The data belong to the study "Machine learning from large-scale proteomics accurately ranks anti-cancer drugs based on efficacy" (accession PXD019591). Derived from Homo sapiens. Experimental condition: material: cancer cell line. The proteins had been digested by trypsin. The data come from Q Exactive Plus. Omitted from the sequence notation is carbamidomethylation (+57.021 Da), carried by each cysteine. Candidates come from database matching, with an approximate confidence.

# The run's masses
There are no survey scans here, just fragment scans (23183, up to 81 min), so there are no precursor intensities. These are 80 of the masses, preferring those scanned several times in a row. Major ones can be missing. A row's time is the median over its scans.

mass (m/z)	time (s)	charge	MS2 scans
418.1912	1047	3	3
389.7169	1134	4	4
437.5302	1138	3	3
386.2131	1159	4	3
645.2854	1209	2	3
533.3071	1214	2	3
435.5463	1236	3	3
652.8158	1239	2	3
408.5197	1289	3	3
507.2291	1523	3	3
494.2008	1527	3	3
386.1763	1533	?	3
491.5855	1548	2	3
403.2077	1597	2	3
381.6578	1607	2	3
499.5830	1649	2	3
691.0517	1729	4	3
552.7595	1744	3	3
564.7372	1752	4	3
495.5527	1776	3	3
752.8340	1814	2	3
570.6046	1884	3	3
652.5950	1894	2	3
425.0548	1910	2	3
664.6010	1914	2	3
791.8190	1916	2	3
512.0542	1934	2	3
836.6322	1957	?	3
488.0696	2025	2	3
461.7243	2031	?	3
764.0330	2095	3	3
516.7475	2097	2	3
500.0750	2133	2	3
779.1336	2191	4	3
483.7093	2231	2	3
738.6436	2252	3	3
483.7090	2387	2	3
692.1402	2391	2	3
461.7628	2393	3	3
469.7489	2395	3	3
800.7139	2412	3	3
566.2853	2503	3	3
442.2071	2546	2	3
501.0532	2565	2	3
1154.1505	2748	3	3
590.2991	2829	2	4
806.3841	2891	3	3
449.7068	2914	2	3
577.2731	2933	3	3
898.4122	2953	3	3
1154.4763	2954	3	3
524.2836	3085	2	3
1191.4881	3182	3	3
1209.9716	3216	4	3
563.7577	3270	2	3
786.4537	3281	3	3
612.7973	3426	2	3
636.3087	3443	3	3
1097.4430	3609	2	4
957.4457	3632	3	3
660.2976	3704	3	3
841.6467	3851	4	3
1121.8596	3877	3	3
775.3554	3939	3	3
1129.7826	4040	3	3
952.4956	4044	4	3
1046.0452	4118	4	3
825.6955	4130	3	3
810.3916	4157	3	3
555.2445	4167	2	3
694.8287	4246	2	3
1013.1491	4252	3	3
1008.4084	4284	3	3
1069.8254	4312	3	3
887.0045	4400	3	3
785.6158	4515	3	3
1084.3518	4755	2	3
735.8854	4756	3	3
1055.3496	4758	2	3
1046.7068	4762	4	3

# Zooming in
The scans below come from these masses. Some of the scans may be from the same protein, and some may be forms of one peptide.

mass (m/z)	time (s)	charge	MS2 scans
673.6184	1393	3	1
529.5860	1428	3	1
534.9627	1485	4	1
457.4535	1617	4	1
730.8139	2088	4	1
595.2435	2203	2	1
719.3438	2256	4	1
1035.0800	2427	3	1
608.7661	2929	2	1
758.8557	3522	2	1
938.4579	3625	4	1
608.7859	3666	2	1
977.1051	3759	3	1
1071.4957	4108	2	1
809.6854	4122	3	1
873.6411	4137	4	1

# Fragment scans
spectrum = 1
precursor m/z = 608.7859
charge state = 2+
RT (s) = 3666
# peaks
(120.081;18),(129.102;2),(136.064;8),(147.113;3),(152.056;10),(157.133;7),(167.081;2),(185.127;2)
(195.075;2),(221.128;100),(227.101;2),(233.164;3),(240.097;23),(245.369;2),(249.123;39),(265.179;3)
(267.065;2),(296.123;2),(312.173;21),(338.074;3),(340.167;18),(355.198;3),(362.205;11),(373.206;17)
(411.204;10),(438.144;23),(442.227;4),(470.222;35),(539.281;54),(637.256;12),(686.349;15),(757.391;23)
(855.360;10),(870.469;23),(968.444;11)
Call: TFLAFPS(ph)PEK (high, 99%)
Source protein: Ran GTPase-activating protein 1 (RANGAP1, P46060)
Identified fragments:
- a2, 221.13
- y5-H3PO4, 539.28
- b2, 249.12
- y7-H3PO4, 757.39
- y8-H3PO4, 870.47
- Imm-F, 120.08
- y3, 373.21
- y6-H3PO4, 686.35
- y5, 637.26
- y8, 968.44
- b3, 362.21
- y7, 855.36
- internal LA-CO, 157.13
- y4-H3PO4, 442.23
- y3-H2O, 355.20
- y1, 147.11
- internal PE, 227.10
- y1-H2O, 129.10
- internal LA, 185.13

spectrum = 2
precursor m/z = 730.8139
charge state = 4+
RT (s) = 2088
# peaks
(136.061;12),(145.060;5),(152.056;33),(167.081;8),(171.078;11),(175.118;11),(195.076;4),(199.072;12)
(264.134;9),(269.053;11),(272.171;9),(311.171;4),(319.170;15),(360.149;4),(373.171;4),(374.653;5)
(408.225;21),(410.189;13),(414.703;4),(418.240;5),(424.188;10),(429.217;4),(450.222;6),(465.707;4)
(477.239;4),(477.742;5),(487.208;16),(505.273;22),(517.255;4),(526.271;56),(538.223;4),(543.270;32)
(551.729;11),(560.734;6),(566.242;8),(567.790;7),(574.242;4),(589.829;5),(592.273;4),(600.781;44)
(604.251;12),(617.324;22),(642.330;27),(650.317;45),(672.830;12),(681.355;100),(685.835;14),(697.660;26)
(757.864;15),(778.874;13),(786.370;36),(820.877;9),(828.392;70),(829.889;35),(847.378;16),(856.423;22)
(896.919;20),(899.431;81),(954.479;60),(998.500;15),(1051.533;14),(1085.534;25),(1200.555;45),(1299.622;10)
Call: TS(ph)PADHGGSVGSESGGSAVDSVAGEHSVSGR (fairly high, 85%); else T(ph)SPADHGGSVGSESGGSAVDSVAGEHSVSGR (very low, 5%); else TSPADHGGS(ph)VGSESGGSAVDSVAGEHSVSGR (very low, 5%)
Localization is not certain.
Source protein: E3 ubiquitin-protein ligase UBR4 (UBR4, Q5T4S7)
Identified fragments for the leading candidate:
- y9, 899.43
- y8, 828.39
- y13^2, 650.32
- y12, 1200.56
- y12^2, 600.78
- y17^2, 786.37
- y18^2, 829.89
- y11^2, 543.27
- y6, 642.33
- y11, 1085.53
- y5, 505.27
- y10, 998.50
- y16^2, 757.86
- y3, 319.17
- y14^2, 685.84
- y1, 175.12
- b2, 269.05
- b2-H3PO4, 171.08
- y13, 1299.62
- y18-H2O^2, 820.88
- y9^2, 450.22
- internal GS, 145.06
- y4, 418.24
- y12-NH3^2, 592.27
- y8^2, 414.70
- internal VGSE, 373.17

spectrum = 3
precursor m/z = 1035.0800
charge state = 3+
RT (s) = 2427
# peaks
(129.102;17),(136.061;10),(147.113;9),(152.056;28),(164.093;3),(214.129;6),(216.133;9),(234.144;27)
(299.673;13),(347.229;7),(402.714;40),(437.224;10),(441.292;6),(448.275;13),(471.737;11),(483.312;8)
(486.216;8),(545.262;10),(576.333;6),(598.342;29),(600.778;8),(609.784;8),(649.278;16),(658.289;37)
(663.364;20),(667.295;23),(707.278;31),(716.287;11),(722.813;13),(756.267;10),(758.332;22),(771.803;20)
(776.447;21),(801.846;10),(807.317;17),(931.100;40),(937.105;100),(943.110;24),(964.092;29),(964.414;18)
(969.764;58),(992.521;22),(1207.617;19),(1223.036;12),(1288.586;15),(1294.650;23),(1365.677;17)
Call: RGLRDS(ph)HS(ph)S(ph)EEDEASSQTDLSQTISK (fairly high, 85%); else RGLRDS(ph)HS(ph)SEEDEAS(ph)SQTDLSQTISK (very low, 5%)
Localization is not certain.
Source protein: Torsin-1A-interacting protein 1 (TOR1AIP1, Q5JTV8)
Identified fragments for the leading candidate:
- b7-H3PO4^2, 402.71
- b5, 598.34
- y2, 234.14
- y12, 1294.65
- y9, 992.52
- y7, 776.45
- y6, 663.36
- y11, 1207.62
- y1-H2O, 129.10
- y13, 1365.68
- b5^2, 299.67
- y4, 448.28
- b12-H3PO4^2, 756.27
- y2-H2O, 216.13
- y1, 147.11
- b8-H3PO4^2, 486.22
- b4, 483.31
- y3, 347.23
- y5, 576.33
- b2, 214.13

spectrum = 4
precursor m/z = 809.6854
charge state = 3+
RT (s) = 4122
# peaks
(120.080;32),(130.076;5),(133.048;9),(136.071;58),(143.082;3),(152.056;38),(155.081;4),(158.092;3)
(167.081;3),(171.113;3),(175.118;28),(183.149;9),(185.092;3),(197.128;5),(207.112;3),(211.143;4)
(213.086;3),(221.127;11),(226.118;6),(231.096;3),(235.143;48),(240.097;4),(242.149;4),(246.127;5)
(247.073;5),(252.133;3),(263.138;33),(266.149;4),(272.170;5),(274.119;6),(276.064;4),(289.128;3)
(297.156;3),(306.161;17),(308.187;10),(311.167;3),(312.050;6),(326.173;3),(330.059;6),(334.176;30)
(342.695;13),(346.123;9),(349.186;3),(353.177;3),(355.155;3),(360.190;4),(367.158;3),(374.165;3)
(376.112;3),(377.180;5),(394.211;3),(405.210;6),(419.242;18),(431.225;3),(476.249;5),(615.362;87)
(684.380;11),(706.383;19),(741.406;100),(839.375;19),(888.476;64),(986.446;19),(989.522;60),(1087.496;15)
Call: VYAAATEDMDCLTFGS(ph)PVLMR (high, 99%)
Source protein: Flap endonuclease 1 (FEN1, P39748)
Identified fragments:
- y7-H3PO4, 741.41
- y5, 615.36
- y8-H3PO4, 888.48
- y9-H3PO4, 989.52
- a2, 235.14
- b2, 263.14
- Imm-F, 120.08
- b3, 334.18
- y1, 175.12
- y8, 986.45
- y7, 839.38
- y3, 419.24
- y2, 306.16
- y9, 1087.50
- y6-H3PO4^2, 342.70
- y6-H3PO4, 684.38
- y5^2, 308.19
- internal TED, 346.12
- b4, 405.21
- internal CL, 274.12
- b5, 476.25
- internal YAAA, 377.18
- internal CL-CO, 246.13
- internal PV, 197.13
- internal DM, 247.07
- internal DC, 276.06
- internal TE-H2O, 213.09
- y2-NH3, 289.13
- y1-NH3, 158.09
- internal TE, 231.10
- internal AA, 143.08

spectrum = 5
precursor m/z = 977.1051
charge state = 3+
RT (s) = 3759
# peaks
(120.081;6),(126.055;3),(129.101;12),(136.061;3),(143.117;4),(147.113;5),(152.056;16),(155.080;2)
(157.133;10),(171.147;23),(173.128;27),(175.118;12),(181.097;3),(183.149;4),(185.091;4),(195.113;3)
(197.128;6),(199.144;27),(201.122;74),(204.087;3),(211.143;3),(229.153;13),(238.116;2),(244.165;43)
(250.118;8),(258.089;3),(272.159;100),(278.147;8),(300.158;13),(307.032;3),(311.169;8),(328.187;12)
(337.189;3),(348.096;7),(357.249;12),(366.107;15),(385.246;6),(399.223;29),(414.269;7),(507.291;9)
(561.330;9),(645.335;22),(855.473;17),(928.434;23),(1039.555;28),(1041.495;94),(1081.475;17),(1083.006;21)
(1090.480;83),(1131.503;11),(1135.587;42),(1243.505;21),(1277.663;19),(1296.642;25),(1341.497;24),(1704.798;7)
Call: SLAIPST(ph)PPNS(ph)PSHSPCPSPLPFEPR (very low, 35%); else SLAIPS(ph)TPPNS(ph)PSHSPCPSPLPFEPR (very low, 30%); else SLAIPST(ph)PPNSPSHS(ph)PCPSPLPFEPR (very low, 10%); else SLAIPS(ph)TPPNSPSHS(ph)PCPSPLPFEPR (very low, 10%)
Localization is not certain.
Source protein: Trafficking kinesin-binding protein 2 (TRAK2, O60296)
Identified fragments for the leading candidate:
- b3, 272.16
- y19-H3PO4^2, 1041.50
- y19^2, 1090.48
- b2, 201.12
- a3, 244.17
- y9, 1039.56
- a2, 173.13
- y11, 1296.64
- y5, 645.34
- y7, 855.47
- y19-H2O^2, 1081.48
- internal PST(ph), 366.11
- a4, 357.25
- y1, 175.12
- y15, 1704.80
- internal PST(ph)-H2O, 348.10
- Imm-F, 120.08
- b4, 385.25
- internal PS, 185.09
- internal IP-CO, 183.15
- internal PC, 258.09
- internal PP, 195.11
- internal IP, 211.14

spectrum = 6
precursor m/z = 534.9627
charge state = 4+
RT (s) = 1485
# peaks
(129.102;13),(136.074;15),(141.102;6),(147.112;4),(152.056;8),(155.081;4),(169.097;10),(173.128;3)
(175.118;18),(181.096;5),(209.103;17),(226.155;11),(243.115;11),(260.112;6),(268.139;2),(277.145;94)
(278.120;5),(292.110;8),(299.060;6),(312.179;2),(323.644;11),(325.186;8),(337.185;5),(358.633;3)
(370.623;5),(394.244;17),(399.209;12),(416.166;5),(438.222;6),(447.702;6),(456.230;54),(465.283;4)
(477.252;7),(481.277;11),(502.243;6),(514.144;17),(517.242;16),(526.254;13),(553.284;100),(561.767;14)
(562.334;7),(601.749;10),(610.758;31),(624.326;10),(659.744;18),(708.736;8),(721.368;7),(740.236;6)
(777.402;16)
Call: HAS(ph)SS(ph)PES(ph)PKPAPAPGSHR (low, 50%); else HASS(ph)S(ph)PES(ph)PKPAPAPGSHR (very low, 30%); else HAS(ph)S(ph)SPES(ph)PKPAPAPGSHR (very low, 10%); else HAS(ph)S(ph)S(ph)PESPKPAPAPGSHR (very low, 10%)
Localization is not certain.
Source protein: Serine/arginine repetitive matrix protein 2 (SRRM2, Q9UQ35)
Identified fragments for the leading candidate:
- y5, 553.28
- y5^2, 277.15
- y4, 456.23
- b12-H3PO4^2, 659.74
- y1, 175.12
- b2, 209.10
- internal PKPA, 394.24
- y3, 399.21
- internal PK, 226.16
- y6, 624.33
- internal PA, 169.10
- b12^2, 708.74
- internal PKPAPA, 562.33
- y7, 721.37
- internal PA-CO, 141.10
- y4-H2O, 438.22
- b3-H3PO4, 278.12
- internal PAPA, 337.19
- internal PG, 155.08
- y2, 312.18
- y5-H2O^2, 268.14

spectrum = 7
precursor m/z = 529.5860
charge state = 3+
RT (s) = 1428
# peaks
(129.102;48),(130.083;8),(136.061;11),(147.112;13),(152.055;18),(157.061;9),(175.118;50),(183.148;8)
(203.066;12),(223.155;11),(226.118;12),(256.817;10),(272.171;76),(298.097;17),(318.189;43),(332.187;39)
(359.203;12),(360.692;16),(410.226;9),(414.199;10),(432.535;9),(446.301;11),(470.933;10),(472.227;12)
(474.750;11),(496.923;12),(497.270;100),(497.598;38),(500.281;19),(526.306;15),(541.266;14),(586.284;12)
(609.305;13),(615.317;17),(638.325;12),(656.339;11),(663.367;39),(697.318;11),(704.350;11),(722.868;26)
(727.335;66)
Call: RIQQHVGEEAS(ph)PR (high, 99%)
Source protein: Rho guanine nucleotide exchange factor 40 (ARHGEF40, Q8TER5)
Identified fragments:
- y2, 272.17
- y7-H3PO4, 727.34
- y1, 175.12
- b5^2, 332.19
- b5, 663.37
- b4, 526.31
- y5-H3PO4, 541.27
- b11-H3PO4^2, 609.31
- precursor-H3PO4^3, 496.92
- b8^2, 474.75
- b7^2, 410.23

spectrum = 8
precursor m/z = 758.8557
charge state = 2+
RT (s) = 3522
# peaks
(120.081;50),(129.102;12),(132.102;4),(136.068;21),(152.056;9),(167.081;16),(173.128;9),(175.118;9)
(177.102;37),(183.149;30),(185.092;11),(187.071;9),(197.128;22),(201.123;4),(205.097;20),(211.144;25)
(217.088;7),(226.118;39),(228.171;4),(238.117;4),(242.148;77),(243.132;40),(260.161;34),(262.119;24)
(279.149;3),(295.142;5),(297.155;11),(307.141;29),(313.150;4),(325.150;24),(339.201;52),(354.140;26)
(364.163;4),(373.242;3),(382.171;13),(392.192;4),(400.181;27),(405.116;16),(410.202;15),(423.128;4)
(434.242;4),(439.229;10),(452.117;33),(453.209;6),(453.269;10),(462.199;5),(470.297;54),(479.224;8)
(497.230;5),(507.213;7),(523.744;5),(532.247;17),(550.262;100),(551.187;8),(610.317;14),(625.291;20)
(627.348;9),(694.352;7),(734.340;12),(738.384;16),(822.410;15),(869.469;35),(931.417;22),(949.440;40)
Call: AS(ph)PSPQPSSQPLQI (medium, 70%); else ASPS(ph)PQPSSQPLQI (very low, 30%)
Localization is not certain.
Source protein: Echinoderm microtubule-associated protein-like 4 (EML4, Q9HC35)
Identified fragments for the leading candidate:
- b6-H3PO4, 550.26
- y2-H2O, 242.15
- y4, 470.30
- internal QPL, 339.20
- b10-H3PO4, 949.44
- y2-NH3, 243.13
- y8, 869.47
- y2, 260.16
- internal QPSS, 400.18
- b4-H3PO4, 325.15
- internal PQPSSQ, 625.29
- b4-H2O, 405.12
- internal PSPQ, 410.20
- internal PSSQPL, 610.32
- b8-H3PO4, 734.34
- y4-NH3, 453.27
- internal SPQ-H2O, 295.14
- internal SPQ, 313.15
- b4, 423.13
- b3-H3PO4, 238.12
- y1, 132.10
- y3, 373.24

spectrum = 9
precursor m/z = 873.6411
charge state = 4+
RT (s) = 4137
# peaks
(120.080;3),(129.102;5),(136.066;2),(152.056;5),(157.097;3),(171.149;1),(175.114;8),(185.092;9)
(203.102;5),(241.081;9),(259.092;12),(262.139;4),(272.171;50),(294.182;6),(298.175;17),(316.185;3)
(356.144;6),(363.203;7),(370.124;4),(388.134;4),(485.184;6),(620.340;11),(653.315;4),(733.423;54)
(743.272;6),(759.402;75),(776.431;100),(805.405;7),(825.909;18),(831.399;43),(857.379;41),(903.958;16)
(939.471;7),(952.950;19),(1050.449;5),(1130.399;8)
Call: unknown

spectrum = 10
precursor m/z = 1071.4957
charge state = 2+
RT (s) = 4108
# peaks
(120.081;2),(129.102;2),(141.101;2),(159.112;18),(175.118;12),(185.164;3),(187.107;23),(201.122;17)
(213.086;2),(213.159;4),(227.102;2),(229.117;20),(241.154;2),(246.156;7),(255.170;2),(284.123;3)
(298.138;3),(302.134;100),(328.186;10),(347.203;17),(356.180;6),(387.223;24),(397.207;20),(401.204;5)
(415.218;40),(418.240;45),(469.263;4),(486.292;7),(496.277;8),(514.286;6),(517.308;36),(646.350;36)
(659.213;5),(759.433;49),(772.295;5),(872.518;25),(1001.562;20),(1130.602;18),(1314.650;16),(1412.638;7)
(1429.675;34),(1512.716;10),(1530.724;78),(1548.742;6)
Call: SVDLVTDS(ph)DEEILEVATAR (high, 99%)
Source protein: NFATC2-interacting protein (NFATC2IP, Q8NCF5)
Identified fragments:
- b3, 302.13
- y14-H3PO4, 1530.72
- y7, 759.43
- y4, 418.24
- b4, 415.22
- y5, 517.31
- y6, 646.35
- y13-H3PO4, 1429.68
- y8, 872.52
- a4, 387.22
- b2, 187.11
- internal DL, 229.12
- y9, 1001.56
- b4-H2O, 397.21
- y10, 1130.60
- a2, 159.11
- internal VT, 201.12
- y3, 347.20
- y12-H3PO4, 1314.65
- y1, 175.12
- internal VDL, 328.19
- b5-H2O, 496.28
- y12, 1412.64
- a5, 486.29
- y2, 246.16
- b5, 514.29
- internal EVAT, 401.20
- internal LV, 213.16
- internal LV-CO, 185.16
- b3-H2O, 284.12

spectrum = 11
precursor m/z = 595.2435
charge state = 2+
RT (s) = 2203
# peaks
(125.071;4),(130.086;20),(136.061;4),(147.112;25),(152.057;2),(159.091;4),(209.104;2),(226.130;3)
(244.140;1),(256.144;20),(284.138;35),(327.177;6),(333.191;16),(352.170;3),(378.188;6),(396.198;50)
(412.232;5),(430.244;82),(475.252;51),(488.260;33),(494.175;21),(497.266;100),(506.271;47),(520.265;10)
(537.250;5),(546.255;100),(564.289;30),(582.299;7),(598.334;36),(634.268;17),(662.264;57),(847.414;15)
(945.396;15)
Call: SRT(ph)S(ph)PAPWK (low, 60%); else S(ph)RTS(ph)PAPWK (low, 40%)
Localization is not certain.
Source protein: Serine/arginine repetitive matrix protein 2 (SRRM2, Q9UQ35)
Identified fragments for the leading candidate:
- precursor-H3PO4^2, 546.26
- y3, 430.24
- b6-H3PO4, 662.26
- y5, 598.33
- internal PW, 284.14
- y1, 147.11
- b4-H3PO4, 494.18
- internal PW-CO, 256.14
- y1-NH3, 130.09
- y2, 333.19
- b8-H3PO4, 945.40
- b3-H3PO4, 327.18
- y3-H2O, 412.23
- Imm-W, 159.09
- b2-H2O, 226.13
- b2, 244.14

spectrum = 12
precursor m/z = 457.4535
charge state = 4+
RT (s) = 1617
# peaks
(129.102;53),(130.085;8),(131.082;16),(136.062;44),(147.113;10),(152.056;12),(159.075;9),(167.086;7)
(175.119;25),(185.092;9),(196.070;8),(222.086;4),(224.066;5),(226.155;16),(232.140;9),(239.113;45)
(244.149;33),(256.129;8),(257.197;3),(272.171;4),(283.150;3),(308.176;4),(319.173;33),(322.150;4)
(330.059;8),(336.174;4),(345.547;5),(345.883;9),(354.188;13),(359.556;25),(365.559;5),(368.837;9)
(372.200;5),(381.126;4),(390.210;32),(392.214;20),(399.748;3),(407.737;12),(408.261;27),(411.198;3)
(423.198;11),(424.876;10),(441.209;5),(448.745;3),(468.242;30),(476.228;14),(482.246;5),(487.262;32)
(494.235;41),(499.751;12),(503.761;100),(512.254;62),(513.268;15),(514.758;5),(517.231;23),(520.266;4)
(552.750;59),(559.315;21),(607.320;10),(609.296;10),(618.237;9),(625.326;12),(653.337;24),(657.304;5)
Call: THTTALAGRS(ph)PS(ph)PASGR (high, 99%)
Source protein: Serine/arginine repetitive matrix protein 2 (SRRM2, Q9UQ35)
Identified fragments:
- y11-H3PO4^2, 552.75
- b2, 239.11
- b5-H2O, 494.24
- y3, 319.17
- y5, 487.26
- y4, 390.21
- y1, 175.12
- y7-H3PO4, 653.34
- y10-H3PO4^2, 517.23
- internal AS-CO, 131.08
- b6, 625.33
- b4-H2O, 423.20
- b6-H2O, 607.32
- y12-H3PO4^2, 609.30
- y2, 232.14
- internal AS, 159.08
- internal PAS, 256.13
- y4-H2O, 372.20
- b4, 441.21
- internal GRS(ph), 381.13
- b3-H2O, 322.15
- internal HTTA, 411.20

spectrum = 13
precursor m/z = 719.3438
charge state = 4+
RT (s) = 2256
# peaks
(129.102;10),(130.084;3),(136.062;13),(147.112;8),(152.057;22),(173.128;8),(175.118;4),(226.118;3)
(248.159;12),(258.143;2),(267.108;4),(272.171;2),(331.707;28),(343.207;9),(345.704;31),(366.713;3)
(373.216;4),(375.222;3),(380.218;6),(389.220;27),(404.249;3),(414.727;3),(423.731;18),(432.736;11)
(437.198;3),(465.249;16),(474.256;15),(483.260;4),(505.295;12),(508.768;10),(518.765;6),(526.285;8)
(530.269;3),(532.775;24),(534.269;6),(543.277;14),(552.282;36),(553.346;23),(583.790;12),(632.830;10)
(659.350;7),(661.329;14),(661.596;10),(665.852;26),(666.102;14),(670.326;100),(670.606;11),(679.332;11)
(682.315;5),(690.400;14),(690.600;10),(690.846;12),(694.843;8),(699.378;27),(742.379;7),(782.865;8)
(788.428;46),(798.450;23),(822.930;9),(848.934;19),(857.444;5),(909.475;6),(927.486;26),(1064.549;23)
Call: SVRPIHSSTS(ph)S(ph)PTISIHEVGHTGVTK (low, 40%); else SVRPIHSS(ph)TSS(ph)PTISIHEVGHTGVTK (very low, 20%); else SVRPIHSST(ph)SS(ph)PTISIHEVGHTGVTK (very low, 15%); else SVRPIHS(ph)STSS(ph)PTISIHEVGHTGVTK (very low, 10%)
Localization is not certain.
Source protein: Phosphorylase b kinase regulatory subunit alpha, liver isoform (PHKA2, P46019)
Identified fragments for the leading candidate:
- y15^2, 788.43
- b6^2, 345.70
- y7, 699.38
- b7^2, 389.22
- y9, 927.49
- y10^2, 532.78
- y10, 1064.55
- y8, 798.45
- b5, 553.35
- b8-H2O^2, 423.73
- b9-H2O^2, 474.26
- b6, 690.40
- y2, 248.16
- y5, 505.30
- b8^2, 432.74
- y1-H2O, 129.10
- y12^2, 632.83
- y16-H3PO4^2, 822.93
- b3, 343.21
- y1, 147.11
- precursor-H3PO4^4, 694.84
- b7-H2O^2, 380.22
- y9-H2O, 909.48
- b9^2, 483.26
- internal HE, 267.11
- y1-NH3, 130.08
- y4, 404.25
- internal TGV, 258.14

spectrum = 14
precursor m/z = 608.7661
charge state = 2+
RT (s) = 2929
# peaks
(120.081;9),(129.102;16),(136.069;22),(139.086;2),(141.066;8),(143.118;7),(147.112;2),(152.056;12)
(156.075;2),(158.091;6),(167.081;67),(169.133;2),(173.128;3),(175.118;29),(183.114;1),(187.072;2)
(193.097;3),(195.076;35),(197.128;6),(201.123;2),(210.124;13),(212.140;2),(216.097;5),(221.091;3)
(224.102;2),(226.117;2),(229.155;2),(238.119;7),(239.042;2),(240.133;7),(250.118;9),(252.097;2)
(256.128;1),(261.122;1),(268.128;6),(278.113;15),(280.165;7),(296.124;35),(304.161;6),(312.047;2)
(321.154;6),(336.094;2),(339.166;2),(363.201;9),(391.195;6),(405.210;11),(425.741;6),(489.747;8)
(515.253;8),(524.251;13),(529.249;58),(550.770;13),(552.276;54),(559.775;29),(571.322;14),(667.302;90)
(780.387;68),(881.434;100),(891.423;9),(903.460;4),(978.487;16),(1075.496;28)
Call: AS(ph)PTLDFTER (high, 99%)
Source protein: Synaptojanin-1 (SYNJ1, O43426)
Identified fragments:
- y7, 881.43
- y5, 667.30
- y6, 780.39
- y4, 552.28
- y1, 175.12
- precursor-H3PO4^2, 559.78
- y8, 978.49
- y3, 405.21
- Imm-F, 120.08
- y8^2, 489.75
- b2-H3PO4, 141.07
- b3-H3PO4, 238.12
- y1-NH3, 158.09
- y2, 304.16
- b3, 336.09
- b2, 239.04
- b4-H3PO4, 339.17

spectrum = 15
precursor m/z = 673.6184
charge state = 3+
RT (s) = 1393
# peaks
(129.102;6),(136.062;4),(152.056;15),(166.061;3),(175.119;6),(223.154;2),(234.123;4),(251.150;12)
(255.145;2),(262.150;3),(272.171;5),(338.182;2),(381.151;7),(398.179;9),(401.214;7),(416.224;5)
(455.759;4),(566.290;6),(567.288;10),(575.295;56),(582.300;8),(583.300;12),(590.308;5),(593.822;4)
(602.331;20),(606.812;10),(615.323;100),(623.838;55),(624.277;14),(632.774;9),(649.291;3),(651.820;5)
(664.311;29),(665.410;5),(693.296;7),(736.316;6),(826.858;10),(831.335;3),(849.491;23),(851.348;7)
Call: LHSY(ph)SSPSTKN(deam)SSGGGESR (medium, 65%)
Source protein: RNA-binding protein 15 (RBM15, Q96T37), if the peptide is right
Identified fragments:
- y13-NH3^2, 624.28
- b2, 251.15
- y9, 851.35
- y1, 175.12
- y8, 736.32
- y7, 649.29
- y2, 262.15
- a2, 223.15
- b3, 338.18

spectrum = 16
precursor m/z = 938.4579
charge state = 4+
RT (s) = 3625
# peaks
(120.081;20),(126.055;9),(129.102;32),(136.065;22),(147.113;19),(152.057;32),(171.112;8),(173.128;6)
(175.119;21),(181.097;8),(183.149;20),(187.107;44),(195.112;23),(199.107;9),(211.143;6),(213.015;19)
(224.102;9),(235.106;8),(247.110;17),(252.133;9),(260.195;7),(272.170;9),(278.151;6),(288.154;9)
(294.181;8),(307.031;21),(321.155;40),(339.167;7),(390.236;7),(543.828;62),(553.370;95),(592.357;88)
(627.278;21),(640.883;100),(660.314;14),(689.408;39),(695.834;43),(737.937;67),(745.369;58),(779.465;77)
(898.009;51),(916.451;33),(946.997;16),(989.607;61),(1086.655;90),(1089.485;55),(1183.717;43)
Call: KPSKYPLCSADAAVSTT(ph)PPGS(ph)PPPPPPLPEPPVLK via the M+1 peak (very low, 30%); else KPSKYPLCSADAAVS(ph)TTPPGS(ph)PPPPPPLPEPPVLK via the M+1 peak (very low, 20%); else KPSKY(ph)PLCSADAAVSTTPPGS(ph)PPPPPPLPEPPVLK via the M+1 peak (very low, 10%); else KPSKYPLCS(ph)ADAAVSTTPPGS(ph)PPPPPPLPEPPVLK via the M+1 peak (very low, 10%)
Localization is not certain.
Source protein: Death-inducer obliterator 1 (DIDO1, Q9BTC0), if the peptide is right
Identified fragments for the leading candidate:
- y12^2, 640.88
- y5, 553.37
- y10, 1086.66
- y11^2, 592.36
- y7, 779.47
- y14^2, 737.94
- y10^2, 543.83
- y9, 989.61
- y18-H3PO4^2, 898.01
- internal VS, 187.11
- y11, 1183.72
- y13^2, 689.41
- y1-H2O, 129.10
- internal PP, 195.11
- internal PL-CO, 183.15
- y1, 147.11
- y18^2, 947.00
- internal PPG, 252.13
- internal VST, 288.15
- internal AV, 171.11
- internal PPV, 294.18
- y2, 260.20
- y7^2, 390.24
- internal PL, 211.14

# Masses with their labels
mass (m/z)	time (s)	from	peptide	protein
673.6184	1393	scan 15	LHSY(ph)SSPSTKN(deam)SSGGGESR (uncertain)	RBM15, if the peptide is right
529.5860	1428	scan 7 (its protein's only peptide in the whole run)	RIQQHVGEEAS(ph)PR	ARHGEF40 (rests on one peptide)
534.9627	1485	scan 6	HAS(ph)SS(ph)PES(ph)PKPAPAPGSHR (site uncertain)	SRRM2
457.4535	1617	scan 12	THTTALAGRS(ph)PS(ph)PASGR	SRRM2
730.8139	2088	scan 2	TS(ph)PADHGGSVGSESGGSAVDSVAGEHSVSGR (site uncertain)	UBR4
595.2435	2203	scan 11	SRT(ph)S(ph)PAPWK (site uncertain)	SRRM2
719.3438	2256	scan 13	SVRPIHSSTS(ph)S(ph)PTISIHEVGHTGVTK (site uncertain)	PHKA2
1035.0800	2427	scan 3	RGLRDS(ph)HS(ph)S(ph)EEDEASSQTDLSQTISK (site uncertain)	TOR1AIP1
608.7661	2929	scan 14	AS(ph)PTLDFTER	SYNJ1
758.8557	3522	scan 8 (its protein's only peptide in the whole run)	AS(ph)PSPQPSSQPLQI (site uncertain)	EML4 (rests on one peptide)
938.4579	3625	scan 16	KPSKYPLCSADAAVSTT(ph)PPGS(ph)PPPPPPLPEPPVLK via the M+1 peak (only a guess)	DIDO1, if the peptide is right
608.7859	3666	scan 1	TFLAFPS(ph)PEK	RANGAP1
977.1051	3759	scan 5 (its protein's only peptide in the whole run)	SLAIPST(ph)PPNS(ph)PSHSPCPSPLPFEPR (site uncertain)	TRAK2 (rests on one peptide)
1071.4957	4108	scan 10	SVDLVTDS(ph)DEEILEVATAR	NFATC2IP
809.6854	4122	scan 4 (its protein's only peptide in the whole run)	VYAAATEDMDCLTFGS(ph)PVLMR	FEN1 (rests on one peptide)
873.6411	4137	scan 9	unassigned	-

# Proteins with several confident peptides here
- Scans 6, 11 and 12: 3 peptides of Serine/arginine repetitive matrix protein 2 (SRRM2, Q9UQ35). These scans cover residues 286-302, 433-451 and 1854-1862 of its 2752 residues.